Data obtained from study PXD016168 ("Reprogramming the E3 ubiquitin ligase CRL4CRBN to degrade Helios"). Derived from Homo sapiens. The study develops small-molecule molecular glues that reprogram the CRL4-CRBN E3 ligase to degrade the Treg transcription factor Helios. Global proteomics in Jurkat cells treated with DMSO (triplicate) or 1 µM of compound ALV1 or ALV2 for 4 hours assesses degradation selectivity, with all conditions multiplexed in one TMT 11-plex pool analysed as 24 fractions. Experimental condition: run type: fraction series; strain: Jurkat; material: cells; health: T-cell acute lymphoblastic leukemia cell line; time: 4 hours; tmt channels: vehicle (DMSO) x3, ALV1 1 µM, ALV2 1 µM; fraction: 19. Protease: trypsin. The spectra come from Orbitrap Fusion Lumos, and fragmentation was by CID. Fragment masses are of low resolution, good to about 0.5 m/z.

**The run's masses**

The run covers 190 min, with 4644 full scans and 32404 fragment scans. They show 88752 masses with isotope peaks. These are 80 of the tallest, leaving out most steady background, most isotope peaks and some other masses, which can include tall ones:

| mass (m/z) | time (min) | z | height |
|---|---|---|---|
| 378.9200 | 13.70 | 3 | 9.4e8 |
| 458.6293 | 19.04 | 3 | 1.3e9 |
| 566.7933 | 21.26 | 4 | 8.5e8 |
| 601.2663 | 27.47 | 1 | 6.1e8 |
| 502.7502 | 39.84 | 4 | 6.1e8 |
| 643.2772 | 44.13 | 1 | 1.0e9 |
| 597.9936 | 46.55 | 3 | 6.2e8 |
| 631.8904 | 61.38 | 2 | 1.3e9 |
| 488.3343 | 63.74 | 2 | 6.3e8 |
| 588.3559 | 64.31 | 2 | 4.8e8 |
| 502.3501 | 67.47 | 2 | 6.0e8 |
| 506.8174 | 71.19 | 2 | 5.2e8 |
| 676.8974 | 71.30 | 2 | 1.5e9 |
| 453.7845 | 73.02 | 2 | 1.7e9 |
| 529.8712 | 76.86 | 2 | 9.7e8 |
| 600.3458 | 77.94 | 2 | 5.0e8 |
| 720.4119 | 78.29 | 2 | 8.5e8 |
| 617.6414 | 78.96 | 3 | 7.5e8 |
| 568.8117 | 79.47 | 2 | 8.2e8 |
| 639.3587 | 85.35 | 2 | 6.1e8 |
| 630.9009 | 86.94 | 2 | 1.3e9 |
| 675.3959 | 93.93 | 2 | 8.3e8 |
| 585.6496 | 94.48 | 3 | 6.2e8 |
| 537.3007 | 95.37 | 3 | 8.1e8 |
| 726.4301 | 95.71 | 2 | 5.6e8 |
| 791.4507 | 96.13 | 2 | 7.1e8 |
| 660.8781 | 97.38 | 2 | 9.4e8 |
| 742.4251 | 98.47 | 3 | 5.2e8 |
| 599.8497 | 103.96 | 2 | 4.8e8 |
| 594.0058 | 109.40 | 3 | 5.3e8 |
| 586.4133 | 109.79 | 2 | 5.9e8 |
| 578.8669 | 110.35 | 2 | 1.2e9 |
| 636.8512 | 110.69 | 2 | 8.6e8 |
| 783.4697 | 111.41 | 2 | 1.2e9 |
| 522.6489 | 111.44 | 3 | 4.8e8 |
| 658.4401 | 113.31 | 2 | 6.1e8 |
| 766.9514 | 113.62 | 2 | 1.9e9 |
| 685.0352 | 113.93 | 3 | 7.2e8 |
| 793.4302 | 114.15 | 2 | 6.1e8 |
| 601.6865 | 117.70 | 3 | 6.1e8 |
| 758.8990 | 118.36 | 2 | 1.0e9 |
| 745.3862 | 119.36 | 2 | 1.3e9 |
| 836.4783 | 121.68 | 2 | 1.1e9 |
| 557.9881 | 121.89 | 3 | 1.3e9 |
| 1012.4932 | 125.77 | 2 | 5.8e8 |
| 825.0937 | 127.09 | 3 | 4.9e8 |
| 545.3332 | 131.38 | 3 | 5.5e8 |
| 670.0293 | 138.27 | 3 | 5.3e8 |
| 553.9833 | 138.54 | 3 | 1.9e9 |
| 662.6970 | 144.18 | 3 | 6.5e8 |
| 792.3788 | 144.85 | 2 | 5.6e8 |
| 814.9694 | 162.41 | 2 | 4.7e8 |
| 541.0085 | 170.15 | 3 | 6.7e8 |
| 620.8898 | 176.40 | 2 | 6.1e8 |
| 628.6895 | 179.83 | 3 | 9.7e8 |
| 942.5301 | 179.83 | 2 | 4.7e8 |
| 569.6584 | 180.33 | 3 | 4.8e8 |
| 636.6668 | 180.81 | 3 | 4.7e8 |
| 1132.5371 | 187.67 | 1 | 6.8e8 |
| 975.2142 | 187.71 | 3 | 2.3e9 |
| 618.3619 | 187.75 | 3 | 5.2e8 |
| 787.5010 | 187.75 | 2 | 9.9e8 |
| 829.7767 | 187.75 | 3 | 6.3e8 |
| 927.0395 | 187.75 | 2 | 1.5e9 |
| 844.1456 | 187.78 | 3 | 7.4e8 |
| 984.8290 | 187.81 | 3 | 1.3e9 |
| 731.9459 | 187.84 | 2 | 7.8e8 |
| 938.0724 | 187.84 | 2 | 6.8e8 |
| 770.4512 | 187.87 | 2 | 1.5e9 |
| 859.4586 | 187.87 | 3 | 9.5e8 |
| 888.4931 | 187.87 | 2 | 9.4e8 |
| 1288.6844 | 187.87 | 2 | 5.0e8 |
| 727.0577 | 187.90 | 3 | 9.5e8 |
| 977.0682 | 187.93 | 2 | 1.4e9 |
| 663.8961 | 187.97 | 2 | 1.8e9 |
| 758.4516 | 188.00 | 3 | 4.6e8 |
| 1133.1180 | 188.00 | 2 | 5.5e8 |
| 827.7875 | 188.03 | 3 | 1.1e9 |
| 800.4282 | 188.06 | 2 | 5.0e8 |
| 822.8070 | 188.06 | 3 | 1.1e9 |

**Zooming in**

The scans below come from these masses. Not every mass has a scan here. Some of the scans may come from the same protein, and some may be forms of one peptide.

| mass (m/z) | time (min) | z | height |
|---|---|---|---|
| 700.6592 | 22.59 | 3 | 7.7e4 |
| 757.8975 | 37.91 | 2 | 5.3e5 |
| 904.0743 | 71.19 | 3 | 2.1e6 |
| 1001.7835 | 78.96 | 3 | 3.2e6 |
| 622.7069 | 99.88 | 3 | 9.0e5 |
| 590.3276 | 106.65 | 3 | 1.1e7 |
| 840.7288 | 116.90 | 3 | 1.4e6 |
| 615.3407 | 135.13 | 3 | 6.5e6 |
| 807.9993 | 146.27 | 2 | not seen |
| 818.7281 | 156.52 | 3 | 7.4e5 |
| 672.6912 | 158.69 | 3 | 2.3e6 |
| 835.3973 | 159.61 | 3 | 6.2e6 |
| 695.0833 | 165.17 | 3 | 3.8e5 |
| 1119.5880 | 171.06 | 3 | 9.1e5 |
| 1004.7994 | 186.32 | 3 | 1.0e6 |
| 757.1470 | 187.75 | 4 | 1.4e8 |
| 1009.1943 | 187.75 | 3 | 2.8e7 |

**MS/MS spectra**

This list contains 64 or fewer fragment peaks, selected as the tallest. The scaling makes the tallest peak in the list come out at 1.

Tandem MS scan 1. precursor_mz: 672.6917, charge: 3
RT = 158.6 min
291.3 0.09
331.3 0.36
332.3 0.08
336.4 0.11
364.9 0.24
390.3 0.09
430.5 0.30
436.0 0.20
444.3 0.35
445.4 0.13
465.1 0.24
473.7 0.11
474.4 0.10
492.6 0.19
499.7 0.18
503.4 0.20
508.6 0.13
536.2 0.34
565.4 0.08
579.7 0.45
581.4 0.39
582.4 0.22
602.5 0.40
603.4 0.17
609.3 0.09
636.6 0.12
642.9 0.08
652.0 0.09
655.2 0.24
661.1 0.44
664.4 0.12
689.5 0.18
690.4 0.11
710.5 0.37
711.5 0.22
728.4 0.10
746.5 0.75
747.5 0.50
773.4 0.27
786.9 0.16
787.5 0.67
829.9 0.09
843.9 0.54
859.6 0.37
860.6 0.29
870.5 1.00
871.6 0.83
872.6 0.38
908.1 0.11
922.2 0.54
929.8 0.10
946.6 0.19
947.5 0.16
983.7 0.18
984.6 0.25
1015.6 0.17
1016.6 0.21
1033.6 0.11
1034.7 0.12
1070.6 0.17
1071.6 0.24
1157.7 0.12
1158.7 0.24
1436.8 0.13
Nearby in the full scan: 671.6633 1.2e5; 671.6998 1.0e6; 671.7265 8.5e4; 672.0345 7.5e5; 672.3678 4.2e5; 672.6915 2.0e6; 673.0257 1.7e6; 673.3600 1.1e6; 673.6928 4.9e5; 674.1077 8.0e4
Hits:
* [+229.1629]-C[+57.0215]LVSGLSSLC[+57.0215]EHLGVR (99%)
Peak labels:
291.3 0.09 "y5^2+"
331.3 0.36 "y3"
332.3 0.08 "?"
336.4 0.11 "?"
364.9 0.24 "?"
390.3 0.09 "b1"
430.5 0.30 "b6^2+"
436.0 0.20 "y7^2+"
444.3 0.35 "y4"
445.4 0.13 "y4 M+1"
465.1 0.24 "?"
473.7 0.11 "?"
474.4 0.10 "?"
492.6 0.19 "y8^2+"
499.7 0.18 "?"
503.4 0.20 "b2"
508.6 0.13 "b8-18^2+"
536.2 0.34 "y9^2+"
565.4 0.08 "?"
579.7 0.45 "y10^2+"
581.4 0.39 "y5"
582.4 0.22 "?"
602.5 0.40 "b3"
603.4 0.17 "b3 M+1"
609.3 0.09 "?"
636.6 0.12 "?"
642.9 0.08 "?"
652.0 0.09 "?"
655.2 0.24 "?"
661.1 0.44 "?"
664.4 0.12 "y12^2+"
689.5 0.18 "b4"
690.4 0.11 "?"
710.5 0.37 "y6"
711.5 0.22 "y6 M+1"
728.4 0.10 "b5-18"
746.5 0.75 "b5"
747.5 0.50 "?"
773.4 0.27 "?"
786.9 0.16 "b12^2+"
787.5 0.67 "?"
829.9 0.09 "?"
843.9 0.54 "?"
859.6 0.37 "b6"
860.6 0.29 "?"
870.5 1.00 "y7"
871.6 0.83 "?"
872.6 0.38 "?"
908.1 0.11 "?"
922.2 0.54 "?"
929.8 0.10 "?"
946.6 0.19 "b7"
947.5 0.16 "?"
983.7 0.18 "y8"
984.6 0.25 "?"
1015.6 0.17 "b8-18"
1016.6 0.21 "?"
1033.6 0.11 "b8"
1034.7 0.12 "?"
1070.6 0.17 "y9"
1071.6 0.24 "?"
1157.7 0.12 "y10"
1158.7 0.24 "?"
1436.8 0.13 "?"

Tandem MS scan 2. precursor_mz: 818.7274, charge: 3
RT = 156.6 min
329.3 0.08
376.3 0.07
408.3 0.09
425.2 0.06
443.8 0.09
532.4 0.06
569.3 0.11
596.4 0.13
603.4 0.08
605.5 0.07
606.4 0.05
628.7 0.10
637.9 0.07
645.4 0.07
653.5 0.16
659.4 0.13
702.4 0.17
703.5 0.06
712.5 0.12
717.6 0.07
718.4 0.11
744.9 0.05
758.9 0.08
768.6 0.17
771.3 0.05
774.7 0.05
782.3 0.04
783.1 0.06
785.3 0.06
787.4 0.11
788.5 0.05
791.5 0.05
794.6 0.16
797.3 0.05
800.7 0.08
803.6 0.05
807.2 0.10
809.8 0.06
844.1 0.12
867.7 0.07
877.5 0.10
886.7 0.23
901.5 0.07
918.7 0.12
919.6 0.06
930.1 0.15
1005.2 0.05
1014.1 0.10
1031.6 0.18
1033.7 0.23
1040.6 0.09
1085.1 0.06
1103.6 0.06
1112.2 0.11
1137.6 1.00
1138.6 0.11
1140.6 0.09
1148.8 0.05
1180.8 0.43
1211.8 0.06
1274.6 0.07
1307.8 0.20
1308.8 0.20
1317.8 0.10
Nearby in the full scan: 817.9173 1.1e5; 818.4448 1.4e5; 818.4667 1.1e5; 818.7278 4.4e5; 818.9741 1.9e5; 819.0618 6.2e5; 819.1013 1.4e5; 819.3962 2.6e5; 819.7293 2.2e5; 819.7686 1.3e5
Hits:
* [+229.1629]-NQMVIAFFHPYC[+57.0215]NAGGGGER (99%)
Peak labels:
329.3 0.08 "?"
376.3 0.07 "?"
408.3 0.09 "b5^2+"
425.2 0.06 "?"
443.8 0.09 "b6^2+"
532.4 0.06 "y6"
569.3 0.11 "y11^2+"
596.4 0.13 "?"
603.4 0.08 "y7 or b3"
605.5 0.07 "?"
606.4 0.05 "?"
628.7 0.10 "?"
637.9 0.07 "y12^2+"
645.4 0.07 "?"
653.5 0.16 "?"
659.4 0.13 "b9^2+"
702.4 0.17 "b4"
703.5 0.06 "b4 M+1"
712.5 0.12 "?"
717.6 0.07 "?"
718.4 0.11 "?"
744.9 0.05 "?"
758.9 0.08 "?"
768.6 0.17 "?"
771.3 0.05 "?"
774.7 0.05 "?"
782.3 0.04 "?"
783.1 0.06 "?"
785.3 0.06 "?"
787.4 0.11 "?"
788.5 0.05 "?"
791.5 0.05 "?"
794.6 0.16 "?"
797.3 0.05 "?"
800.7 0.08 "?"
803.6 0.05 "?"
807.2 0.10 "?"
809.8 0.06 "?"
844.1 0.12 "?"
867.7 0.07 "?"
877.5 0.10 "y9"
886.7 0.23 "b6"
901.5 0.07 "?"
918.7 0.12 "?"
919.6 0.06 "?"
930.1 0.15 "?"
1005.2 0.05 "?"
1014.1 0.10 "?"
1031.6 0.18 "?"
1033.7 0.23 "b7"
1040.6 0.09 "y10"
1085.1 0.06 "?"
1103.6 0.06 "?"
1112.2 0.11 "?"
1137.6 1.00 "y11"
1138.6 0.11 "y11 M+1"
1140.6 0.09 "b19^2+"
1148.8 0.05 "?"
1180.8 0.43 "b8"
1211.8 0.06 "?"
1274.6 0.07 "y12"
1307.8 0.20 "?"
1308.8 0.20 "?"
1317.8 0.10 "b9"

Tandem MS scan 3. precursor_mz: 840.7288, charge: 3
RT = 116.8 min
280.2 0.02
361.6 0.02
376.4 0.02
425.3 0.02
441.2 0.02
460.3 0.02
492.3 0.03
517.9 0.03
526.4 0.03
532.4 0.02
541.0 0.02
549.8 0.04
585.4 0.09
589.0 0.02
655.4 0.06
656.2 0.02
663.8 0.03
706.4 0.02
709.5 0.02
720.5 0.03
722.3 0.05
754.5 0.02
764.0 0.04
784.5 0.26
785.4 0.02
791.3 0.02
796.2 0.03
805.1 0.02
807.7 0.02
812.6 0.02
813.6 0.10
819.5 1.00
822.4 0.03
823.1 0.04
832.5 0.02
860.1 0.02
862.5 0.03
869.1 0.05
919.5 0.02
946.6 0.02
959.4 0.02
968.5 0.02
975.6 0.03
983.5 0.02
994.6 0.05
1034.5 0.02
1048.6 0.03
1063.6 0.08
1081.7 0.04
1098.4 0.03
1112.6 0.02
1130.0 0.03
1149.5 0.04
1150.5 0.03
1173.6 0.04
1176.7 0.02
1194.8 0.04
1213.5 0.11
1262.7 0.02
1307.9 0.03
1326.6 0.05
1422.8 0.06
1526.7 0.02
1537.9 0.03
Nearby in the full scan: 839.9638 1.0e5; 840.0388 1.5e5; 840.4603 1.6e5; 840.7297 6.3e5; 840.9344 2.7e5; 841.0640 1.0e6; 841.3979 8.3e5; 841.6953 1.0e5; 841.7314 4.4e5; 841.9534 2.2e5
Hits:
* [+229.1629]-GPAAEEPLSLLDDM[+15.9949]NHC[+57.0215]YSR (99%)
Peak labels:
280.2 0.02 "?"
361.6 0.02 "?"
376.4 0.02 "?"
425.3 0.02 "y3"
441.2 0.02 "?"
460.3 0.02 "?"
492.3 0.03 "y7^2+"
517.9 0.03 "?"
526.4 0.03 "b4"
532.4 0.02 "?"
541.0 0.02 "?"
549.8 0.04 "y8^2+"
585.4 0.09 "y4"
589.0 0.02 "b10-18^2+"
655.4 0.06 "b5"
656.2 0.02 "?"
663.8 0.03 "y10^2+"
706.4 0.02 "?"
709.5 0.02 "?"
720.5 0.03 "y11^2+"
722.3 0.05 "y5"
754.5 0.02 "?"
764.0 0.04 "y12^2+"
784.5 0.26 "b6"
785.4 0.02 "b6 M+1"
791.3 0.02 "?"
796.2 0.03 "?"
805.1 0.02 "?"
807.7 0.02 "?"
812.6 0.02 "?"
813.6 0.10 "?"
819.5 1.00 "y6-17"
822.4 0.03 "?"
823.1 0.04 "?"
832.5 0.02 "?"
860.1 0.02 "?"
862.5 0.03 "?"
869.1 0.05 "y14^2+"
919.5 0.02 "?"
946.6 0.02 "?"
959.4 0.02 "?"
968.5 0.02 "b16^2+"
975.6 0.03 "?"
983.5 0.02 "?"
994.6 0.05 "b8"
1034.5 0.02 "?"
1048.6 0.03 "b17^2+"
1063.6 0.08 "b9-18"
1081.7 0.04 "b9"
1098.4 0.03 "y8"
1112.6 0.02 "?"
1130.0 0.03 "b18^2+"
1149.5 0.04 "?"
1150.5 0.03 "?"
1173.6 0.04 "b19^2+"
1176.7 0.02 "?"
1194.8 0.04 "b10"
1213.5 0.11 "y9"
1262.7 0.02 "?"
1307.9 0.03 "b11"
1326.6 0.05 "y10"
1422.8 0.06 "b12"
1526.7 0.02 "y12"
1537.9 0.03 "b13"

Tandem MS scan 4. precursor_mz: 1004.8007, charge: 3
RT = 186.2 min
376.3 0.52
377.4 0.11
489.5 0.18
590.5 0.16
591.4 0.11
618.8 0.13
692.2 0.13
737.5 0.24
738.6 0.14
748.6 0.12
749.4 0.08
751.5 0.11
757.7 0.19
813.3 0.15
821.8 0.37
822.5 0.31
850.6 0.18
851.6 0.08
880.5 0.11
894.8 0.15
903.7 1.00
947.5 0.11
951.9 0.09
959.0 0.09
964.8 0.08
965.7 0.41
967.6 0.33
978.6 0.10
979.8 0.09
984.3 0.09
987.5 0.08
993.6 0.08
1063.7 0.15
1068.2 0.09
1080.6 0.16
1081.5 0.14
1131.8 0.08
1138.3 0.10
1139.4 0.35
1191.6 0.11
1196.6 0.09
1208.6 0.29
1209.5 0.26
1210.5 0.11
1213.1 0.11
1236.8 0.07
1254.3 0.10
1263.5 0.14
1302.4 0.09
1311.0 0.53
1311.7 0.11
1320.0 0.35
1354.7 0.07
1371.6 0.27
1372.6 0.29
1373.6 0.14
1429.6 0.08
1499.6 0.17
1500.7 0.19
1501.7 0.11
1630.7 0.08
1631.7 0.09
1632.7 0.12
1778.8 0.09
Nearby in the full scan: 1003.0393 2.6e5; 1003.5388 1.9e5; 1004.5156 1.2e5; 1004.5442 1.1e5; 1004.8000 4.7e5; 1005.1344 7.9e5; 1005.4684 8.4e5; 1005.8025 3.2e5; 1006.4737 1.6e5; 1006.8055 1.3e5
Hits:
* YEDSQQEEAQYGAMFQEQLM[+15.9949]TLK[+229.1629] (99%)
Peak labels:
376.3 0.52 "y1"
377.4 0.11 "y1 M+1"
489.5 0.18 "y2"
590.5 0.16 "y3"
591.4 0.11 "?"
618.8 0.13 "?"
692.2 0.13 "y9^2+"
737.5 0.24 "y4"
738.6 0.14 "y4 M+1"
748.6 0.12 "?"
749.4 0.08 "?"
751.5 0.11 "b6"
757.7 0.19 "y10^2+"
813.3 0.15 "?"
821.8 0.37 "y12^2+"
822.5 0.31 "?"
850.6 0.18 "y5"
851.6 0.08 "y5 M+1"
880.5 0.11 "b7 or b15-18^2+"
894.8 0.15 "?"
903.7 1.00 "?"
947.5 0.11 "?"
951.9 0.09 "?"
959.0 0.09 "?"
964.8 0.08 "?"
965.7 0.41 "?"
967.6 0.33 "?"
978.6 0.10 "y6"
979.8 0.09 "?"
984.3 0.09 "?"
987.5 0.08 "?"
993.6 0.08 "y15-18^2+"
1063.7 0.15 "?"
1068.2 0.09 "?"
1080.6 0.16 "b9"
1081.5 0.14 "b9 M+1"
1131.8 0.08 "y17^2+"
1138.3 0.10 "?"
1139.4 0.35 "?"
1191.6 0.11 "b10-17"
1196.6 0.09 "?"
1208.6 0.29 "b10"
1209.5 0.26 "b10 M+1"
1210.5 0.11 "?"
1213.1 0.11 "?"
1236.8 0.07 "?"
1254.3 0.10 "?"
1263.5 0.14 "?"
1302.4 0.09 "?"
1311.0 0.53 "?"
1311.7 0.11 "?"
1320.0 0.35 "?"
1354.7 0.07 "b11-17"
1371.6 0.27 "b11"
1372.6 0.29 "b11 M+1"
1373.6 0.14 "?"
1429.6 0.08 "?"
1499.6 0.17 "b13"
1500.7 0.19 "b13 M+1"
1501.7 0.11 "?"
1630.7 0.08 "b14"
1631.7 0.09 "b14 M+1"
1632.7 0.12 "?"
1778.8 0.09 "?"

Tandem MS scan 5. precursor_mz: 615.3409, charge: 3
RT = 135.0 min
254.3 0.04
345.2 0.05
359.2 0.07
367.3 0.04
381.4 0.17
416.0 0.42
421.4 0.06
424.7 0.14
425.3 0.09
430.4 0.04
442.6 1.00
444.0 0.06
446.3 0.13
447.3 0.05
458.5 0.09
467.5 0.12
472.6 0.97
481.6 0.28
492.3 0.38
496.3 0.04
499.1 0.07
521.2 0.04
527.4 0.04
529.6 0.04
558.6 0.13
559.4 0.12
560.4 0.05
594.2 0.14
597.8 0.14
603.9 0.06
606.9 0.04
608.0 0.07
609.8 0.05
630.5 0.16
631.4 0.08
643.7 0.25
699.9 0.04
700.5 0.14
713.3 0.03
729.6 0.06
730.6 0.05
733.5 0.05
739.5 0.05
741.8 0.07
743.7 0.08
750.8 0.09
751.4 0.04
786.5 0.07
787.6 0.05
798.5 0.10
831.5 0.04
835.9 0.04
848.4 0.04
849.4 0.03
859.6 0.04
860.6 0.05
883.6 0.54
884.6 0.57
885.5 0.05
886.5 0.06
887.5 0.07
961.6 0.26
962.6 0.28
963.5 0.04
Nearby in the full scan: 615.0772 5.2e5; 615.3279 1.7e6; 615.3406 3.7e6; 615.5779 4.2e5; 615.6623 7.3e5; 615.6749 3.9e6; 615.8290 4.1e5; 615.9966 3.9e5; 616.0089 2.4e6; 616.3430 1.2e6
Hits:
* [+229.1629]-HC[+57.0215]AYSLPGVALTLGR (99%)
Peak labels:
254.3 0.04 "?"
345.2 0.05 "y3"
359.2 0.07 "?"
367.3 0.04 "b1"
381.4 0.17 "b4^2+"
416.0 0.42 "?"
421.4 0.06 "?"
424.7 0.14 "b5^2+"
425.3 0.09 "?"
430.4 0.04 "?"
442.6 1.00 "y9^2+"
444.0 0.06 "?"
446.3 0.13 "y4"
447.3 0.05 "y4 M+1"
458.5 0.09 "?"
467.5 0.12 "?"
472.6 0.97 "?"
481.6 0.28 "b6^2+"
492.3 0.38 "?"
496.3 0.04 "?"
499.1 0.07 "?"
521.2 0.04 "?"
527.4 0.04 "b2"
529.6 0.04 "?"
558.6 0.13 "b8^2+"
559.4 0.12 "y5"
560.4 0.05 "y5 M+1"
594.2 0.14 "?"
597.8 0.14 "?"
603.9 0.06 "?"
606.9 0.04 "?"
608.0 0.07 "b9^2+"
609.8 0.05 "?"
630.5 0.16 "y6"
631.4 0.08 "y6 M+1"
643.7 0.25 "b10^2+"
699.9 0.04 "b11^2+"
700.5 0.14 "?"
713.3 0.03 "?"
729.6 0.06 "y7"
730.6 0.05 "?"
733.5 0.05 "?"
739.5 0.05 "y14^2+"
741.8 0.07 "?"
743.7 0.08 "?"
750.8 0.09 "b12^2+"
751.4 0.04 "?"
786.5 0.07 "y8"
787.6 0.05 "?"
798.5 0.10 "?"
831.5 0.04 "?"
835.9 0.04 "?"
848.4 0.04 "b5"
849.4 0.03 "?"
859.6 0.04 "?"
860.6 0.05 "?"
883.6 0.54 "y9"
884.6 0.57 "?"
885.5 0.05 "?"
886.5 0.06 "?"
887.5 0.07 "?"
961.6 0.26 "b6"
962.6 0.28 "?"
963.5 0.04 "?"

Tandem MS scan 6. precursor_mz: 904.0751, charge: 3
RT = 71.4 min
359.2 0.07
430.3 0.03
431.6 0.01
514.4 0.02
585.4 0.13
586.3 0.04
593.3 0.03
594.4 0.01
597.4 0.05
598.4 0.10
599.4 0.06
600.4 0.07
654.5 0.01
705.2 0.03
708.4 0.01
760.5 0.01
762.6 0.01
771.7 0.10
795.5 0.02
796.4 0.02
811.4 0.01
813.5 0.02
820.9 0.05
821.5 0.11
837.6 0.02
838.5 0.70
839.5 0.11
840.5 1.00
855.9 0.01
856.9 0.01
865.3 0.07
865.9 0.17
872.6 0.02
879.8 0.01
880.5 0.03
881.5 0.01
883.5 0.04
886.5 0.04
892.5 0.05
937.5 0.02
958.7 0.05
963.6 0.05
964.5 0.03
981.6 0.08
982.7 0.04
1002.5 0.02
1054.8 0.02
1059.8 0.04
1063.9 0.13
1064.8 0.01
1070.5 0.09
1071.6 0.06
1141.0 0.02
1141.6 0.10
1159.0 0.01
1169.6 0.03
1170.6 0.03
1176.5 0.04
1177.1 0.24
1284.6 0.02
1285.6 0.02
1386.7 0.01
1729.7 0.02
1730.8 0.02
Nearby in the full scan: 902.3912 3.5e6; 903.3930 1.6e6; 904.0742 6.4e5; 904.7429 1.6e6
Hits:
* [+229.1629]-HFAPPTTPC[+57.0215]STDVC[+57.0215]DSDYAPSR (99%)
Peak labels:
359.2 0.07 "y3"
430.3 0.03 "y4"
431.6 0.01 "?"
514.4 0.02 "b2"
585.4 0.13 "b3"
586.3 0.04 "b3 M+1"
593.3 0.03 "y5"
594.4 0.01 "y5 M+1"
597.4 0.05 "?"
598.4 0.10 "?"
599.4 0.06 "?"
600.4 0.07 "?"
654.5 0.01 "?"
705.2 0.03 "?"
708.4 0.01 "?"
760.5 0.01 "?"
762.6 0.01 "?"
771.7 0.10 "b12^2+"
795.5 0.02 "y7"
796.4 0.02 "?"
811.4 0.01 "?"
813.5 0.02 "?"
820.9 0.05 "b13^2+"
821.5 0.11 "?"
837.6 0.02 "?"
838.5 0.70 "?"
839.5 0.11 "?"
840.5 1.00 "?"
855.9 0.01 "?"
856.9 0.01 "?"
865.3 0.07 "y15^2+"
865.9 0.17 "?"
872.6 0.02 "?"
879.8 0.01 "?"
880.5 0.03 "b6"
881.5 0.01 "b6 M+1"
883.5 0.04 "?"
886.5 0.04 "?"
892.5 0.05 "?"
937.5 0.02 "?"
958.7 0.05 "b15^2+"
963.6 0.05 "b7-18"
964.5 0.03 "b7-18 M+1"
981.6 0.08 "b7"
982.7 0.04 "b7 M+1"
1002.5 0.02 "?"
1054.8 0.02 "?"
1059.8 0.04 "b17^2+"
1063.9 0.13 "y19^2+"
1064.8 0.01 "?"
1070.5 0.09 "y9"
1071.6 0.06 "y9 M+1"
1141.0 0.02 "b18^2+"
1141.6 0.10 "?"
1159.0 0.01 "?"
1169.6 0.03 "y10"
1170.6 0.03 "?"
1176.5 0.04 "b19^2+"
1177.1 0.24 "?"
1284.6 0.02 "y11"
1285.6 0.02 "?"
1386.7 0.01 "?"
1729.7 0.02 "y15"
1730.8 0.02 "?"

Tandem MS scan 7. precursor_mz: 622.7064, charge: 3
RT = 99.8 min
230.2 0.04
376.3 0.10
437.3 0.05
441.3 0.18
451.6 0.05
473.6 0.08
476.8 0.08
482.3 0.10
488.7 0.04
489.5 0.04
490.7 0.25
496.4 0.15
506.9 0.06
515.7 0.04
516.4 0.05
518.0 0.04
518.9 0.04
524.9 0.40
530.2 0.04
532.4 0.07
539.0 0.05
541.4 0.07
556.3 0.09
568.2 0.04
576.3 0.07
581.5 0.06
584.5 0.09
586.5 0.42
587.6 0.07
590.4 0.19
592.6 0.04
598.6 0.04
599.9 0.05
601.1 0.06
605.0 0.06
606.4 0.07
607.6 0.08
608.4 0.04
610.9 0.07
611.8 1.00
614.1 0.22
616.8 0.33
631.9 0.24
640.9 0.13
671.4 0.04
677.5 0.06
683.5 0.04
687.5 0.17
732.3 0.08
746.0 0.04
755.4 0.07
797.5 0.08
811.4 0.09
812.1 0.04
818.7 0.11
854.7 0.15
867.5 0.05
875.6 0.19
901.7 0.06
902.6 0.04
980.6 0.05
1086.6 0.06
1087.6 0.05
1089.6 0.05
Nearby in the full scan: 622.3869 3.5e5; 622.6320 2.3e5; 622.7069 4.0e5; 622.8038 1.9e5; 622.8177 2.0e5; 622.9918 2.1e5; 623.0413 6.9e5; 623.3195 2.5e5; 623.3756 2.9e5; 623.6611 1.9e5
Hits:
* [+229.1629]-AAIVVNGHGMTPLK[+229.1629] (99%)
Peak labels:
230.2 0.04 "?"
376.3 0.10 "y1"
437.3 0.05 "?"
441.3 0.18 "?"
451.6 0.05 "?"
473.6 0.08 "?"
476.8 0.08 "?"
482.3 0.10 "?"
488.7 0.04 "?"
489.5 0.04 "y2"
490.7 0.25 "?"
496.4 0.15 "b8^2+"
506.9 0.06 "y7^2+"
515.7 0.04 "?"
516.4 0.05 "?"
518.0 0.04 "?"
518.9 0.04 "?"
524.9 0.40 "b9^2+"
530.2 0.04 "?"
532.4 0.07 "?"
539.0 0.05 "?"
541.4 0.07 "?"
556.3 0.09 "?"
568.2 0.04 "?"
576.3 0.07 "?"
581.5 0.06 "?"
584.5 0.09 "b4"
586.5 0.42 "y3"
587.6 0.07 "y3 M+1"
590.4 0.19 "b10^2+"
592.6 0.04 "y9^2+"
598.6 0.04 "?"
599.9 0.05 "?"
601.1 0.06 "?"
605.0 0.06 "?"
606.4 0.07 "?"
607.6 0.08 "?"
608.4 0.04 "?"
610.9 0.07 "?"
611.8 1.00 "?"
614.1 0.22 "?"
616.8 0.33 "parent-18^3+"
631.9 0.24 "b11-18^2+"
640.9 0.13 "b11^2+"
671.4 0.04 "?"
677.5 0.06 "?"
683.5 0.04 "b5"
687.5 0.17 "y4"
732.3 0.08 "?"
746.0 0.04 "b13^2+"
755.4 0.07 "?"
797.5 0.08 "b6"
811.4 0.09 "?"
812.1 0.04 "?"
818.7 0.11 "y5"
854.7 0.15 "b7"
867.5 0.05 "?"
875.6 0.19 "y6"
901.7 0.06 "?"
902.6 0.04 "?"
980.6 0.05 "?"
1086.6 0.06 "?"
1087.6 0.05 "?"
1089.6 0.05 "?"

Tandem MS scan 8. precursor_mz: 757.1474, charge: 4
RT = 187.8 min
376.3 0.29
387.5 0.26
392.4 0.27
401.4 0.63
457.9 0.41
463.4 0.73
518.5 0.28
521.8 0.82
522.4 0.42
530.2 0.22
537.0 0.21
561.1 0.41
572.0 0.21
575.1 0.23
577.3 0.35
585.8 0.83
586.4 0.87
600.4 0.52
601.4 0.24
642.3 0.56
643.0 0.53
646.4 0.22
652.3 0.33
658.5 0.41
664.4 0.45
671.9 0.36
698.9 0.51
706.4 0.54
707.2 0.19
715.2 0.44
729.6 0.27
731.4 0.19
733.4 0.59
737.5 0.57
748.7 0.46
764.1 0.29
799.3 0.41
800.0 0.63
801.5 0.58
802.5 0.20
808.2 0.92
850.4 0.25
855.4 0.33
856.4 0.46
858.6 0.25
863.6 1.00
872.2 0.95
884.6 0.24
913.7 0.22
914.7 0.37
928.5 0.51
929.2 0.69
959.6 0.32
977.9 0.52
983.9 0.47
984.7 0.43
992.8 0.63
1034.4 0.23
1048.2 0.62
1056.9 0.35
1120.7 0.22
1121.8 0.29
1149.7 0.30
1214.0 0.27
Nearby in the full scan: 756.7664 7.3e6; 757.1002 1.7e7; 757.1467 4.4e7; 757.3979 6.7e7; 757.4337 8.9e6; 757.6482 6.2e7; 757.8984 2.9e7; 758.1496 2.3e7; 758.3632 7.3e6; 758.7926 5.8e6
Hits:
* [+229.1629]-EFASHLQQLQDALNELTEEHSK[+229.1629] (99%)
Peak labels:
376.3 0.29 "y1"
387.5 0.26 "?"
392.4 0.27 "?"
401.4 0.63 "b5^2+"
457.9 0.41 "b6^2+"
463.4 0.73 "y2"
518.5 0.28 "?"
521.8 0.82 "b7^2+"
522.4 0.42 "?"
530.2 0.22 "?"
537.0 0.21 "y7^2+"
561.1 0.41 "?"
572.0 0.21 "?"
575.1 0.23 "?"
577.3 0.35 "b3"
585.8 0.83 "b8^2+"
586.4 0.87 "?"
600.4 0.52 "y3"
601.4 0.24 "y3 M+1"
642.3 0.56 "?"
643.0 0.53 "?"
646.4 0.22 "b4-18"
652.3 0.33 "?"
658.5 0.41 "?"
664.4 0.45 "b4"
671.9 0.36 "?"
698.9 0.51 "?"
706.4 0.54 "b10^2+"
707.2 0.19 "?"
715.2 0.44 "?"
729.6 0.27 "y4"
731.4 0.19 "?"
733.4 0.59 "?"
737.5 0.57 "?"
748.7 0.46 "?"
764.1 0.29 "b11^2+"
799.3 0.41 "?"
800.0 0.63 "?"
801.5 0.58 "b5"
802.5 0.20 "b5 M+1"
808.2 0.92 "y12^2+"
850.4 0.25 "?"
855.4 0.33 "?"
856.4 0.46 "b13^2+"
858.6 0.25 "y5"
863.6 1.00 "?"
872.2 0.95 "y13^2+"
884.6 0.24 "?"
913.7 0.22 "?"
914.7 0.37 "b6"
928.5 0.51 "y14^2+"
929.2 0.69 "?"
959.6 0.32 "y6"
977.9 0.52 "b15^2+"
983.9 0.47 "?"
984.7 0.43 "?"
992.8 0.63 "y15^2+"
1034.4 0.23 "b16^2+"
1048.2 0.62 "?"
1056.9 0.35 "y16^2+"
1120.7 0.22 "?"
1121.8 0.29 "?"
1149.7 0.30 "?"
1214.0 0.27 "b19^2+"

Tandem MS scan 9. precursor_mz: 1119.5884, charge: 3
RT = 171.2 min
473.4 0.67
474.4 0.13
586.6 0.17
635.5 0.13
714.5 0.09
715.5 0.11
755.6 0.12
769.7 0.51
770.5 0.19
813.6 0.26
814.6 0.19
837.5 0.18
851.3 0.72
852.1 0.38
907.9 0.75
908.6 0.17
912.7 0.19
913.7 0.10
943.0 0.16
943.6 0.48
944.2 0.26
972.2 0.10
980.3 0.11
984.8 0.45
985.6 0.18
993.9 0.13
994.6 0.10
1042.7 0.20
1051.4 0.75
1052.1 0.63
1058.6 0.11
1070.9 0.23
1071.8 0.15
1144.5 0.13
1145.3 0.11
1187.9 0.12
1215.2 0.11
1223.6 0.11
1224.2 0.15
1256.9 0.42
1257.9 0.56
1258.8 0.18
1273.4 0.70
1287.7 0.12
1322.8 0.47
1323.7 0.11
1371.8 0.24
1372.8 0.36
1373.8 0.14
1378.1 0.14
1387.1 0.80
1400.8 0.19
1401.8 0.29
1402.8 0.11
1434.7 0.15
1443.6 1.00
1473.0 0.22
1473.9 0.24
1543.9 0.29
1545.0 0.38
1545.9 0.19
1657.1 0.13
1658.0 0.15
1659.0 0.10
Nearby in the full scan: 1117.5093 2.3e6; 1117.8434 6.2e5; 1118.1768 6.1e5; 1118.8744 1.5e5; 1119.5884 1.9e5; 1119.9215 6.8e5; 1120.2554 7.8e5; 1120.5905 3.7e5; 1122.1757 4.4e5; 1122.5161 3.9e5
Hits:
* [+229.1629]-TGASYYGEQTLHYIATN[+0.9840]GESAVVQLPK[+229.1629] (90%)
Peak labels:
473.4 0.67 "y2"
474.4 0.13 "y2 M+1"
586.6 0.17 "y3"
635.5 0.13 "?"
714.5 0.09 "y4"
715.5 0.11 "?"
755.6 0.12 "?"
769.7 0.51 "b12^2+"
770.5 0.19 "?"
813.6 0.26 "y5"
814.6 0.19 "?"
837.5 0.18 "?"
851.3 0.72 "b13^2+"
852.1 0.38 "?"
907.9 0.75 "b14^2+"
908.6 0.17 "?"
912.7 0.19 "y6"
913.7 0.10 "y6 M+1"
943.0 0.16 "b15^2+"
943.6 0.48 "?"
944.2 0.26 "?"
972.2 0.10 "?"
980.3 0.11 "?"
984.8 0.45 "?"
985.6 0.18 "?"
993.9 0.13 "b16^2+"
994.6 0.10 "?"
1042.7 0.20 "?"
1051.4 0.75 "b17^2+"
1052.1 0.63 "?"
1058.6 0.11 "b8"
1070.9 0.23 "y8 or b18-18^2+"
1071.8 0.15 "?"
1144.5 0.13 "b19^2+"
1145.3 0.11 "?"
1187.9 0.12 "b20^2+"
1215.2 0.11 "?"
1223.6 0.11 "b21^2+"
1224.2 0.15 "?"
1256.9 0.42 "y10"
1257.9 0.56 "?"
1258.8 0.18 "?"
1273.4 0.70 "?"
1287.7 0.12 "b10"
1322.8 0.47 "?"
1323.7 0.11 "?"
1371.8 0.24 "y11"
1372.8 0.36 "?"
1373.8 0.14 "?"
1378.1 0.14 "?"
1387.1 0.80 "?"
1400.8 0.19 "b11"
1401.8 0.29 "?"
1402.8 0.11 "?"
1434.7 0.15 "?"
1443.6 1.00 "?"
1473.0 0.22 "y12"
1473.9 0.24 "y12 M+1"
1543.9 0.29 "y13"
1545.0 0.38 "?"
1545.9 0.19 "?"
1657.1 0.13 "y14"
1658.0 0.15 "y14 M+1"
1659.0 0.10 "?"

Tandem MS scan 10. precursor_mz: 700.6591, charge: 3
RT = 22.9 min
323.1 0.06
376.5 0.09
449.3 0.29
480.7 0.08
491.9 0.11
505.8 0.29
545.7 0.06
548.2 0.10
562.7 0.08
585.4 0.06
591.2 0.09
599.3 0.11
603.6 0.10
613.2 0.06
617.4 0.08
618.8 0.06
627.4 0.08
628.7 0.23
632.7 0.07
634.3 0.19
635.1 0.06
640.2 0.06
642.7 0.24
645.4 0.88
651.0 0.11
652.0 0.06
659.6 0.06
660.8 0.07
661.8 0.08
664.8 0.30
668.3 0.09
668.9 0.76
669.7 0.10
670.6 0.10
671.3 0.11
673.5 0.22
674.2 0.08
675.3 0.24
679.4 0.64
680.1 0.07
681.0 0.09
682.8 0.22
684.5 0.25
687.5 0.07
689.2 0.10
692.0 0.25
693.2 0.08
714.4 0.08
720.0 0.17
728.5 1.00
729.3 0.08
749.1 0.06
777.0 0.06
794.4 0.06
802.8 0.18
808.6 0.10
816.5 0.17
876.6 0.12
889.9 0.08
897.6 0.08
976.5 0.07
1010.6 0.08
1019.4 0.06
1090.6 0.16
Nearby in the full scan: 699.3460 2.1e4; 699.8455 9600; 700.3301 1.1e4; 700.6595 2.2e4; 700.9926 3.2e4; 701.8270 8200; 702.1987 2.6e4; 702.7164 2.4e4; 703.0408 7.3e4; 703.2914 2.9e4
Hits:
* [+229.1629]-LHC[+57.0215]QEINC[+57.0215]GNPPEM[+15.9949]R (99%)
Peak labels:
323.1 0.06 "?"
376.5 0.09 "?"
449.3 0.29 "b5^2+"
480.7 0.08 "?"
491.9 0.11 "?"
505.8 0.29 "b6^2+"
545.7 0.06 "y9^2+"
548.2 0.10 "y4"
562.7 0.08 "?"
585.4 0.06 "?"
591.2 0.09 "?"
599.3 0.11 "?"
603.6 0.10 "?"
613.2 0.06 "?"
617.4 0.08 "?"
618.8 0.06 "?"
627.4 0.08 "y5-18"
628.7 0.23 "?"
632.7 0.07 "?"
634.3 0.19 "?"
635.1 0.06 "?"
640.2 0.06 "?"
642.7 0.24 "?"
645.4 0.88 "y5"
651.0 0.11 "?"
652.0 0.06 "?"
659.6 0.06 "?"
660.8 0.07 "?"
661.8 0.08 "?"
664.8 0.30 "?"
668.3 0.09 "?"
668.9 0.76 "?"
669.7 0.10 "?"
670.6 0.10 "?"
671.3 0.11 "b9^2+"
673.5 0.22 "?"
674.2 0.08 "?"
675.3 0.24 "?"
679.4 0.64 "?"
680.1 0.07 "?"
681.0 0.09 "?"
682.8 0.22 "?"
684.5 0.25 "?"
687.5 0.07 "?"
689.2 0.10 "?"
692.0 0.25 "?"
693.2 0.08 "?"
714.4 0.08 "?"
720.0 0.17 "?"
728.5 1.00 "b10^2+"
729.3 0.08 "?"
749.1 0.06 "?"
777.0 0.06 "b11^2+"
794.4 0.06 "?"
802.8 0.18 "?"
808.6 0.10 "?"
816.5 0.17 "y7"
876.6 0.12 "?"
889.9 0.08 "b13^2+"
897.6 0.08 "b5"
976.5 0.07 "y8"
1010.6 0.08 "b6"
1019.4 0.06 "?"
1090.6 0.16 "y9"

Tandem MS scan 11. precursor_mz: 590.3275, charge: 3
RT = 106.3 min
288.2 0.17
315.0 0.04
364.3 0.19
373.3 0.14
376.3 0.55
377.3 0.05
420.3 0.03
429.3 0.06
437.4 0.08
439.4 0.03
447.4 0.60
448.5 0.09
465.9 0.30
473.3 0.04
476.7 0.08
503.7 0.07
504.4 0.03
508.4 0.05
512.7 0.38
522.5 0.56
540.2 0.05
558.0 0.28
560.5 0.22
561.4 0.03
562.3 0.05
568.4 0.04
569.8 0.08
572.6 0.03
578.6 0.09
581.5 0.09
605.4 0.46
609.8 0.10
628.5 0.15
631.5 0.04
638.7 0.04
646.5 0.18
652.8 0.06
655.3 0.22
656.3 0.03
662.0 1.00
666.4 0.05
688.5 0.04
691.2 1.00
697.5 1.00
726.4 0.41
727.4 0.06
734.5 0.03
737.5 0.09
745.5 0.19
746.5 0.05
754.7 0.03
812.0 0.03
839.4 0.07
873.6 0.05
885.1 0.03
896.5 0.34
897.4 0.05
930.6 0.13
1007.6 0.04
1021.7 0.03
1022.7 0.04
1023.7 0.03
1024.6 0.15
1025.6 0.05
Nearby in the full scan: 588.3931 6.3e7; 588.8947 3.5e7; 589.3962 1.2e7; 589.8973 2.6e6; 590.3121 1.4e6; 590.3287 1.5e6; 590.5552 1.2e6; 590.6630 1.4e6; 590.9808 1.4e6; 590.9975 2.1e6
Hits:
* [+229.1629]-C[+57.0215]YIASAGADALAK[+229.1629] (99%)
Peak labels:
288.2 0.17 "?"
315.0 0.04 "?"
364.3 0.19 "?"
373.3 0.14 "?"
376.3 0.55 "y1"
377.3 0.05 "y1 M+1"
420.3 0.03 "?"
429.3 0.06 "?"
437.4 0.08 "?"
439.4 0.03 "?"
447.4 0.60 "y2"
448.5 0.09 "?"
465.9 0.30 "?"
473.3 0.04 "y8^2+"
476.7 0.08 "b7^2+"
503.7 0.07 "?"
504.4 0.03 "?"
508.4 0.05 "?"
512.7 0.38 "b8^2+"
522.5 0.56 "?"
540.2 0.05 "?"
558.0 0.28 "?"
560.5 0.22 "y3"
561.4 0.03 "y3 M+1"
562.3 0.05 "?"
568.4 0.04 "?"
569.8 0.08 "b9^2+"
572.6 0.03 "?"
578.6 0.09 "?"
581.5 0.09 "?"
605.4 0.46 "b10^2+"
609.8 0.10 "?"
628.5 0.15 "?"
631.5 0.04 "y4"
638.7 0.04 "?"
646.5 0.18 "?"
652.8 0.06 "?"
655.3 0.22 "?"
656.3 0.03 "?"
662.0 1.00 "b11^2+"
666.4 0.05 "b3"
688.5 0.04 "?"
691.2 1.00 "?"
697.5 1.00 "b12^2+"
726.4 0.41 "?"
727.4 0.06 "?"
734.5 0.03 "?"
737.5 0.09 "b4"
745.5 0.19 "?"
746.5 0.05 "?"
754.7 0.03 "?"
812.0 0.03 "?"
839.4 0.07 "?"
873.6 0.05 "?"
885.1 0.03 "?"
896.5 0.34 "?"
897.4 0.05 "?"
930.6 0.13 "?"
1007.6 0.04 "?"
1021.7 0.03 "?"
1022.7 0.04 "?"
1023.7 0.03 "?"
1024.6 0.15 "?"
1025.6 0.05 "?"

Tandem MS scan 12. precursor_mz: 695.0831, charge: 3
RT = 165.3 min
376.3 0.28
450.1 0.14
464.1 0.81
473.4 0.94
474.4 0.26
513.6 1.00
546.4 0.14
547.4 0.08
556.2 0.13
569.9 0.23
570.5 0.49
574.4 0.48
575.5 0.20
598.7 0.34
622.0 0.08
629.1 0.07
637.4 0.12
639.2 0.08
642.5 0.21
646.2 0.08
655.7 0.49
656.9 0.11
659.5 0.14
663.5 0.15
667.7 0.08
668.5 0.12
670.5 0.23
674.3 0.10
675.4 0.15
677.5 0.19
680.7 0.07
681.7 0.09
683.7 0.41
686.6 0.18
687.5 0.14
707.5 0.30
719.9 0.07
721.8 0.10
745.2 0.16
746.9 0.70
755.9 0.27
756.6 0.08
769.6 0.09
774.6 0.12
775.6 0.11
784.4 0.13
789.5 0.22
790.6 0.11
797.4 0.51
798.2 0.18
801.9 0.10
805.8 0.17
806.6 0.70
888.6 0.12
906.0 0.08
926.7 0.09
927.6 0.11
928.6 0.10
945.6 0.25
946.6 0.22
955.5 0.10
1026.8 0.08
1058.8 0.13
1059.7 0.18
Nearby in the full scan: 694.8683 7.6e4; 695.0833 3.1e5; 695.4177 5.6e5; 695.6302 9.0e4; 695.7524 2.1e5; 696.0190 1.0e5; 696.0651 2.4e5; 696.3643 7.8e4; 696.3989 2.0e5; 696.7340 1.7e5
Hits:
* [+229.1629]-GIIEFHVIGNSLTPK[+229.1629] (99%)
Peak labels:
376.3 0.28 "y1"
450.1 0.14 "?"
464.1 0.81 "b6^2+"
473.4 0.94 "y2"
474.4 0.26 "y2 M+1"
513.6 1.00 "b7^2+"
546.4 0.14 "?"
547.4 0.08 "?"
556.2 0.13 "?"
569.9 0.23 "b8^2+"
570.5 0.49 "?"
574.4 0.48 "y3"
575.5 0.20 "y3 M+1"
598.7 0.34 "b9^2+"
622.0 0.08 "?"
629.1 0.07 "?"
637.4 0.12 "?"
639.2 0.08 "y10-18^2+"
642.5 0.21 "b4"
646.2 0.08 "?"
655.7 0.49 "b10^2+"
656.9 0.11 "?"
659.5 0.14 "?"
663.5 0.15 "?"
667.7 0.08 "?"
668.5 0.12 "?"
670.5 0.23 "y4-17"
674.3 0.10 "?"
675.4 0.15 "?"
677.5 0.19 "?"
680.7 0.07 "?"
681.7 0.09 "?"
683.7 0.41 "?"
686.6 0.18 "?"
687.5 0.14 "y4"
707.5 0.30 "?"
719.9 0.07 "?"
721.8 0.10 "y11^2+"
745.2 0.16 "?"
746.9 0.70 "?"
755.9 0.27 "?"
756.6 0.08 "y5-18"
769.6 0.09 "?"
774.6 0.12 "y5"
775.6 0.11 "?"
784.4 0.13 "?"
789.5 0.22 "b5"
790.6 0.11 "b5 M+1"
797.4 0.51 "?"
798.2 0.18 "?"
801.9 0.10 "?"
805.8 0.17 "?"
806.6 0.70 "?"
888.6 0.12 "y6"
906.0 0.08 "?"
926.7 0.09 "b6"
927.6 0.11 "?"
928.6 0.10 "?"
945.6 0.25 "y7"
946.6 0.22 "?"
955.5 0.10 "?"
1026.8 0.08 "?"
1058.8 0.13 "y8"
1059.7 0.18 "?"

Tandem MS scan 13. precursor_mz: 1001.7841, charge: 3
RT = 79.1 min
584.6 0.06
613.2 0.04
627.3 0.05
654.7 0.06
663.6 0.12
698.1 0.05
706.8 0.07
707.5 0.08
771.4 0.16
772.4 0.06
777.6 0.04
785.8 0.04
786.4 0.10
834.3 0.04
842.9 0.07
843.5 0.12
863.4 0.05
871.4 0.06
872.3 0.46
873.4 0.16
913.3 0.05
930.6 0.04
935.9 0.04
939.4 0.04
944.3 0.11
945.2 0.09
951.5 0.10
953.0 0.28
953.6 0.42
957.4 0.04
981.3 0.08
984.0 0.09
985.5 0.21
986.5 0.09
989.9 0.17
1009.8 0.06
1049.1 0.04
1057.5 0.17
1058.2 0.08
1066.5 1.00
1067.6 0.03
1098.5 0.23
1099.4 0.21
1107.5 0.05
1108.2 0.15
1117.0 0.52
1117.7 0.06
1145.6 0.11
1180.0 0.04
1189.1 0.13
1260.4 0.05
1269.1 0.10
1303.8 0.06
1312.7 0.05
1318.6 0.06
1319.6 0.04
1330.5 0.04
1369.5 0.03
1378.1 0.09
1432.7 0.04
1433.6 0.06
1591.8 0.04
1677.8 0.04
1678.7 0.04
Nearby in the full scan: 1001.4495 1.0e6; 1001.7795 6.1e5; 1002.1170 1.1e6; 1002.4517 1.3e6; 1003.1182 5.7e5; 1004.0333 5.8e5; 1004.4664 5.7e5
Hits: none found

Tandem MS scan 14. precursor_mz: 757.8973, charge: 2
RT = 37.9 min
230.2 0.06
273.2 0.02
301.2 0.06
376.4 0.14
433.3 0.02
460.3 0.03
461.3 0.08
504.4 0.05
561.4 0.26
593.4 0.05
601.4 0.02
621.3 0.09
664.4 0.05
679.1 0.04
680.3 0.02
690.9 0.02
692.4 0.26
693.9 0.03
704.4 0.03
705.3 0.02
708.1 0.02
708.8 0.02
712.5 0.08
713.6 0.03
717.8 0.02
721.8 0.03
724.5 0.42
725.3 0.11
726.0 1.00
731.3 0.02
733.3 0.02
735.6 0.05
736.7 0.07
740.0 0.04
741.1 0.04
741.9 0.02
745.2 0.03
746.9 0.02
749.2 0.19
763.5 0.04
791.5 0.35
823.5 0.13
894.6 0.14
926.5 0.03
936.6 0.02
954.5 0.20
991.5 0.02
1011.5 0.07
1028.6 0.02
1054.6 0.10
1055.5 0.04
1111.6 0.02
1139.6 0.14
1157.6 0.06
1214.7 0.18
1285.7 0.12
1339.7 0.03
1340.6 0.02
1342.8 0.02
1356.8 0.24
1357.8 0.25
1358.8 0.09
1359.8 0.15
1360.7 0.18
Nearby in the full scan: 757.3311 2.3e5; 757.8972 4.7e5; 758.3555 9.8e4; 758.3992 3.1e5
Hits:
* [+229.1629]-AC[+57.0215]C[+57.0215]AVYGQK[+229.1629] (99%)
Peak labels:
230.2 0.06 "?"
273.2 0.02 "a1"
301.2 0.06 "b1"
376.4 0.14 "y1"
433.3 0.02 "a2"
460.3 0.03 "?"
461.3 0.08 "b2"
504.4 0.05 "y2"
561.4 0.26 "y3"
593.4 0.05 "a3"
601.4 0.02 "?"
621.3 0.09 "b3"
664.4 0.05 "a4"
679.1 0.04 "?"
680.3 0.02 "?"
690.9 0.02 "?"
692.4 0.26 "b4"
693.9 0.03 "?"
704.4 0.03 "?"
705.3 0.02 "?"
708.1 0.02 "?"
708.8 0.02 "?"
712.5 0.08 "?"
713.6 0.03 "?"
717.8 0.02 "?"
721.8 0.03 "?"
724.5 0.42 "y4"
725.3 0.11 "?"
726.0 1.00 "?"
731.3 0.02 "?"
733.3 0.02 "?"
735.6 0.05 "?"
736.7 0.07 "?"
740.0 0.04 "?"
741.1 0.04 "?"
741.9 0.02 "?"
745.2 0.03 "?"
746.9 0.02 "?"
749.2 0.19 "parent-18^2+"
763.5 0.04 "a5"
791.5 0.35 "b5"
823.5 0.13 "y5"
894.6 0.14 "y6"
926.5 0.03 "a6"
936.6 0.02 "b6-18"
954.5 0.20 "b6"
991.5 0.02 "?"
1011.5 0.07 "b7"
1028.6 0.02 "?"
1054.6 0.10 "y7"
1055.5 0.04 "y7 M+1"
1111.6 0.02 "a8"
1139.6 0.14 "b8"
1157.6 0.06 "?"
1214.7 0.18 "y8"
1285.7 0.12 "?"
1339.7 0.03 "?"
1340.6 0.02 "?"
1342.8 0.02 "?"
1356.8 0.24 "?"
1357.8 0.25 "?"
1358.8 0.09 "?"
1359.8 0.15 "?"
1360.7 0.18 "?"

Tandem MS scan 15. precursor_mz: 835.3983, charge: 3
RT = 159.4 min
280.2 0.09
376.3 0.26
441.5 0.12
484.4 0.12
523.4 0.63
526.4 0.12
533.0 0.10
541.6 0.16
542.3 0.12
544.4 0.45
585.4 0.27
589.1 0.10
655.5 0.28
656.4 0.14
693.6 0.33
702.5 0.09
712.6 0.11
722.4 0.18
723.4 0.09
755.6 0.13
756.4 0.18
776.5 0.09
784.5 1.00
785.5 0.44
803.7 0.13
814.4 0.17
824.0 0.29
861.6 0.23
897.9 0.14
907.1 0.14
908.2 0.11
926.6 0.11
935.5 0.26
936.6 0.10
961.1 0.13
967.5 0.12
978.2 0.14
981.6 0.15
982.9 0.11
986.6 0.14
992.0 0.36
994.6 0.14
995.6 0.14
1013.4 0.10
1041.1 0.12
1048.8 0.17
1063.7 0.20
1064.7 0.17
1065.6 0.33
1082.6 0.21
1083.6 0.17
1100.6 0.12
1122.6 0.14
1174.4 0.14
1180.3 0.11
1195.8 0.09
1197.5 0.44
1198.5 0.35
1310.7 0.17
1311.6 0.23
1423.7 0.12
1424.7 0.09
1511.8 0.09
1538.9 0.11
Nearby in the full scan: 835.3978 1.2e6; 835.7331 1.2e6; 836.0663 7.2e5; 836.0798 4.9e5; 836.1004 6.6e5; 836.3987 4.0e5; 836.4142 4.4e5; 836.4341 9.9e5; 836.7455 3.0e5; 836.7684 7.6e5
Against scan 3, this peptide measures about 15.99 Da lighter. Shared peaks include scan 3's b4, b5, b6, b8, y4 and y5. Shifted by that mass, divided by the ion's charge: that scan's y7^2+ to 484.4, y8 to 1082.6, y9 to 1197.5, y10 to 1310.7, y11^2+ to 712.6.
Hits:
* [+229.1629]-GPAAEEPLSLLDDMNHC[+57.0215]YSR (99%)
Peak labels:
280.2 0.09 "?"
376.3 0.26 "?"
441.5 0.12 "?"
484.4 0.12 "y7^2+"
523.4 0.63 "?"
526.4 0.12 "b4"
533.0 0.10 "?"
541.6 0.16 "?"
542.3 0.12 "?"
544.4 0.45 "?"
585.4 0.27 "y4"
589.1 0.10 "b10-18^2+"
655.5 0.28 "b5"
656.4 0.14 "b5 M+1"
693.6 0.33 "?"
702.5 0.09 "?"
712.6 0.11 "y11^2+"
722.4 0.18 "y5"
723.4 0.09 "y5 M+1"
755.6 0.13 "?"
756.4 0.18 "?"
776.5 0.09 "?"
784.5 1.00 "b6"
785.5 0.44 "b6 M+1"
803.7 0.13 "?"
814.4 0.17 "?"
824.0 0.29 "?"
861.6 0.23 "?"
897.9 0.14 "?"
907.1 0.14 "?"
908.2 0.11 "?"
926.6 0.11 "?"
935.5 0.26 "?"
936.6 0.10 "?"
961.1 0.13 "?"
967.5 0.12 "y7"
978.2 0.14 "?"
981.6 0.15 "?"
982.9 0.11 "?"
986.6 0.14 "?"
992.0 0.36 "?"
994.6 0.14 "b8"
995.6 0.14 "?"
1013.4 0.10 "?"
1041.1 0.12 "?"
1048.8 0.17 "?"
1063.7 0.20 "b9-18"
1064.7 0.17 "b9-18 M+1"
1065.6 0.33 "?"
1082.6 0.21 "y8"
1083.6 0.17 "y8 M+1"
1100.6 0.12 "y19-18^2+"
1122.6 0.14 "?"
1174.4 0.14 "?"
1180.3 0.11 "?"
1195.8 0.09 "?"
1197.5 0.44 "y9"
1198.5 0.35 "y9 M+1"
1310.7 0.17 "y10"
1311.6 0.23 "?"
1423.7 0.12 "y11"
1424.7 0.09 "y11 M+1"
1511.8 0.09 "?"
1538.9 0.11 "?"

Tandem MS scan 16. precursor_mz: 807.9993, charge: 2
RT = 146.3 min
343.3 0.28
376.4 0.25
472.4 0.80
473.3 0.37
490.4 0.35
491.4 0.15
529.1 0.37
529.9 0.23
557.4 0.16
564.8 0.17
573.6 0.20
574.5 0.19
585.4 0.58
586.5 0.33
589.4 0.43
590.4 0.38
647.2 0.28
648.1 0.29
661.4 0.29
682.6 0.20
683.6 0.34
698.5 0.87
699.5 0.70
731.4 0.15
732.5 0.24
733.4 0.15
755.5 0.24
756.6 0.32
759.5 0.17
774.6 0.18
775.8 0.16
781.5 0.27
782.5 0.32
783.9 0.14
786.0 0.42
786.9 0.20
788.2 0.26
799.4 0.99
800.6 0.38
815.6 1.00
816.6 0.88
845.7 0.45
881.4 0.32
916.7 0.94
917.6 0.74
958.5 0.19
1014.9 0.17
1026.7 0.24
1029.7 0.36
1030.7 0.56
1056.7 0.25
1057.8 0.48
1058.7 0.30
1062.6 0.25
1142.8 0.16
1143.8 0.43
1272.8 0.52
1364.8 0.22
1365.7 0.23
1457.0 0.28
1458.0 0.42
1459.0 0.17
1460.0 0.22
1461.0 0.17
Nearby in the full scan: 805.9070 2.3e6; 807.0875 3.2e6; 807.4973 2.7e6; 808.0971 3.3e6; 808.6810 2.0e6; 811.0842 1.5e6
Hits:
* [+229.1629]-IEILTPEVNK[+229.1629] isolated at M+1 (90%)
Peak labels:
343.3 0.28 "b1"
376.4 0.25 "y1"
472.4 0.80 "b2"
473.3 0.37 "?"
490.4 0.35 "y2"
491.4 0.15 "y2 M+1"
529.1 0.37 "?"
529.9 0.23 "?"
557.4 0.16 "a3"
564.8 0.17 "?"
573.6 0.20 "?"
574.5 0.19 "?"
585.4 0.58 "b3"
586.5 0.33 "?"
589.4 0.43 "y3"
590.4 0.38 "?"
647.2 0.28 "?"
648.1 0.29 "?"
661.4 0.29 "?"
682.6 0.20 "?"
683.6 0.34 "?"
698.5 0.87 "b4"
699.5 0.70 "?"
731.4 0.15 "?"
732.5 0.24 "?"
733.4 0.15 "?"
755.5 0.24 "?"
756.6 0.32 "?"
759.5 0.17 "?"
774.6 0.18 "?"
775.8 0.16 "?"
781.5 0.27 "b5-18"
782.5 0.32 "?"
783.9 0.14 "?"
786.0 0.42 "?"
786.9 0.20 "?"
788.2 0.26 "?"
799.4 0.99 "?"
800.6 0.38 "?"
815.6 1.00 "y5"
816.6 0.88 "?"
845.7 0.45 "?"
881.4 0.32 "?"
916.7 0.94 "y6"
917.6 0.74 "?"
958.5 0.19 "?"
1014.9 0.17 "?"
1026.7 0.24 "?"
1029.7 0.36 "y7"
1030.7 0.56 "?"
1056.7 0.25 "?"
1057.8 0.48 "?"
1058.7 0.30 "?"
1062.6 0.25 "?"
1142.8 0.16 "y8"
1143.8 0.43 "?"
1272.8 0.52 "?"
1364.8 0.22 "?"
1365.7 0.23 "?"
1457.0 0.28 "?"
1458.0 0.42 "?"
1459.0 0.17 "?"
1460.0 0.22 "?"
1461.0 0.17 "?"

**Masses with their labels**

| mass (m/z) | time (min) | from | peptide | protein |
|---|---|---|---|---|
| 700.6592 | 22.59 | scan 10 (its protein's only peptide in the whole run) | [+229.1629]-LHC[+57.0215]QEINC[+57.0215]GNPPEM[+15.9949]R | SUSD1 (rests on one peptide) |
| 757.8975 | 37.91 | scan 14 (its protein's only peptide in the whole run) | [+229.1629]-AC[+57.0215]C[+57.0215]AVYGQK[+229.1629] | MMS19 (rests on one peptide) |
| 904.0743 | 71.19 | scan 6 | [+229.1629]-HFAPPTTPC[+57.0215]STDVC[+57.0215]DSDYAPSR | LRP6 |
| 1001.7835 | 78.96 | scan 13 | unassigned | - |
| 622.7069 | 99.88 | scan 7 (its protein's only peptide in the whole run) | [+229.1629]-AAIVVNGHGMTPLK[+229.1629] | FEM1B (rests on one peptide) |
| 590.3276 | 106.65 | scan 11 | [+229.1629]-C[+57.0215]YIASAGADALAK[+229.1629] | STRN |
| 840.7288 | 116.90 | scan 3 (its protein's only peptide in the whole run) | [+229.1629]-GPAAEEPLSLLDDM[+15.9949]NHC[+57.0215]YSR | ID3 (rests on one peptide) |
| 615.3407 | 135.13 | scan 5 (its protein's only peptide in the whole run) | [+229.1629]-HC[+57.0215]AYSLPGVALTLGR | PPP4R1 (rests on one peptide) |
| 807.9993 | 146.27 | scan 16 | [+229.1629]-IEILTPEVNK[+229.1629] isolated at M+1 | PRPF18 |
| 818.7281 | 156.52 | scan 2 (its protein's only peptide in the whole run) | [+229.1629]-NQMVIAFFHPYC[+57.0215]NAGGGGER | ALG11 (rests on one peptide) |
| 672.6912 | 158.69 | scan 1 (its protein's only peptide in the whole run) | [+229.1629]-C[+57.0215]LVSGLSSLC[+57.0215]EHLGVR | SCFD2 (rests on one peptide) |
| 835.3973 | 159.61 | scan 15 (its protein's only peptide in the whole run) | [+229.1629]-GPAAEEPLSLLDDMNHC[+57.0215]YSR | ID3 (rests on one peptide) |
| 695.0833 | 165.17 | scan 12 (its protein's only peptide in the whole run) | [+229.1629]-GIIEFHVIGNSLTPK[+229.1629] | KAT2A (rests on one peptide) |
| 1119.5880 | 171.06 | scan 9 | [+229.1629]-TGASYYGEQTLHYIATN[+0.9840]GESAVVQLPK[+229.1629] | EIF2A |
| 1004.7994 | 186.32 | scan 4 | YEDSQQEEAQYGAMFQEQLM[+15.9949]TLK[+229.1629] | NUMA1 |
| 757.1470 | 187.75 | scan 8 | [+229.1629]-EFASHLQQLQDALNELTEEHSK[+229.1629] | NUMA1 |
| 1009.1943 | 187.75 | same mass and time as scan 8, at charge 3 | [+229.1629]-EFASHLQQLQDALNELTEEHSK[+229.1629] | NUMA1 |

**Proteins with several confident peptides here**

- Scans 4 and 8: 2 peptides of Nuclear mitotic apparatus protein 1 (NUMA1, Q14980). These scans cover residues 329-350 and 817-839 of its 2115 residues.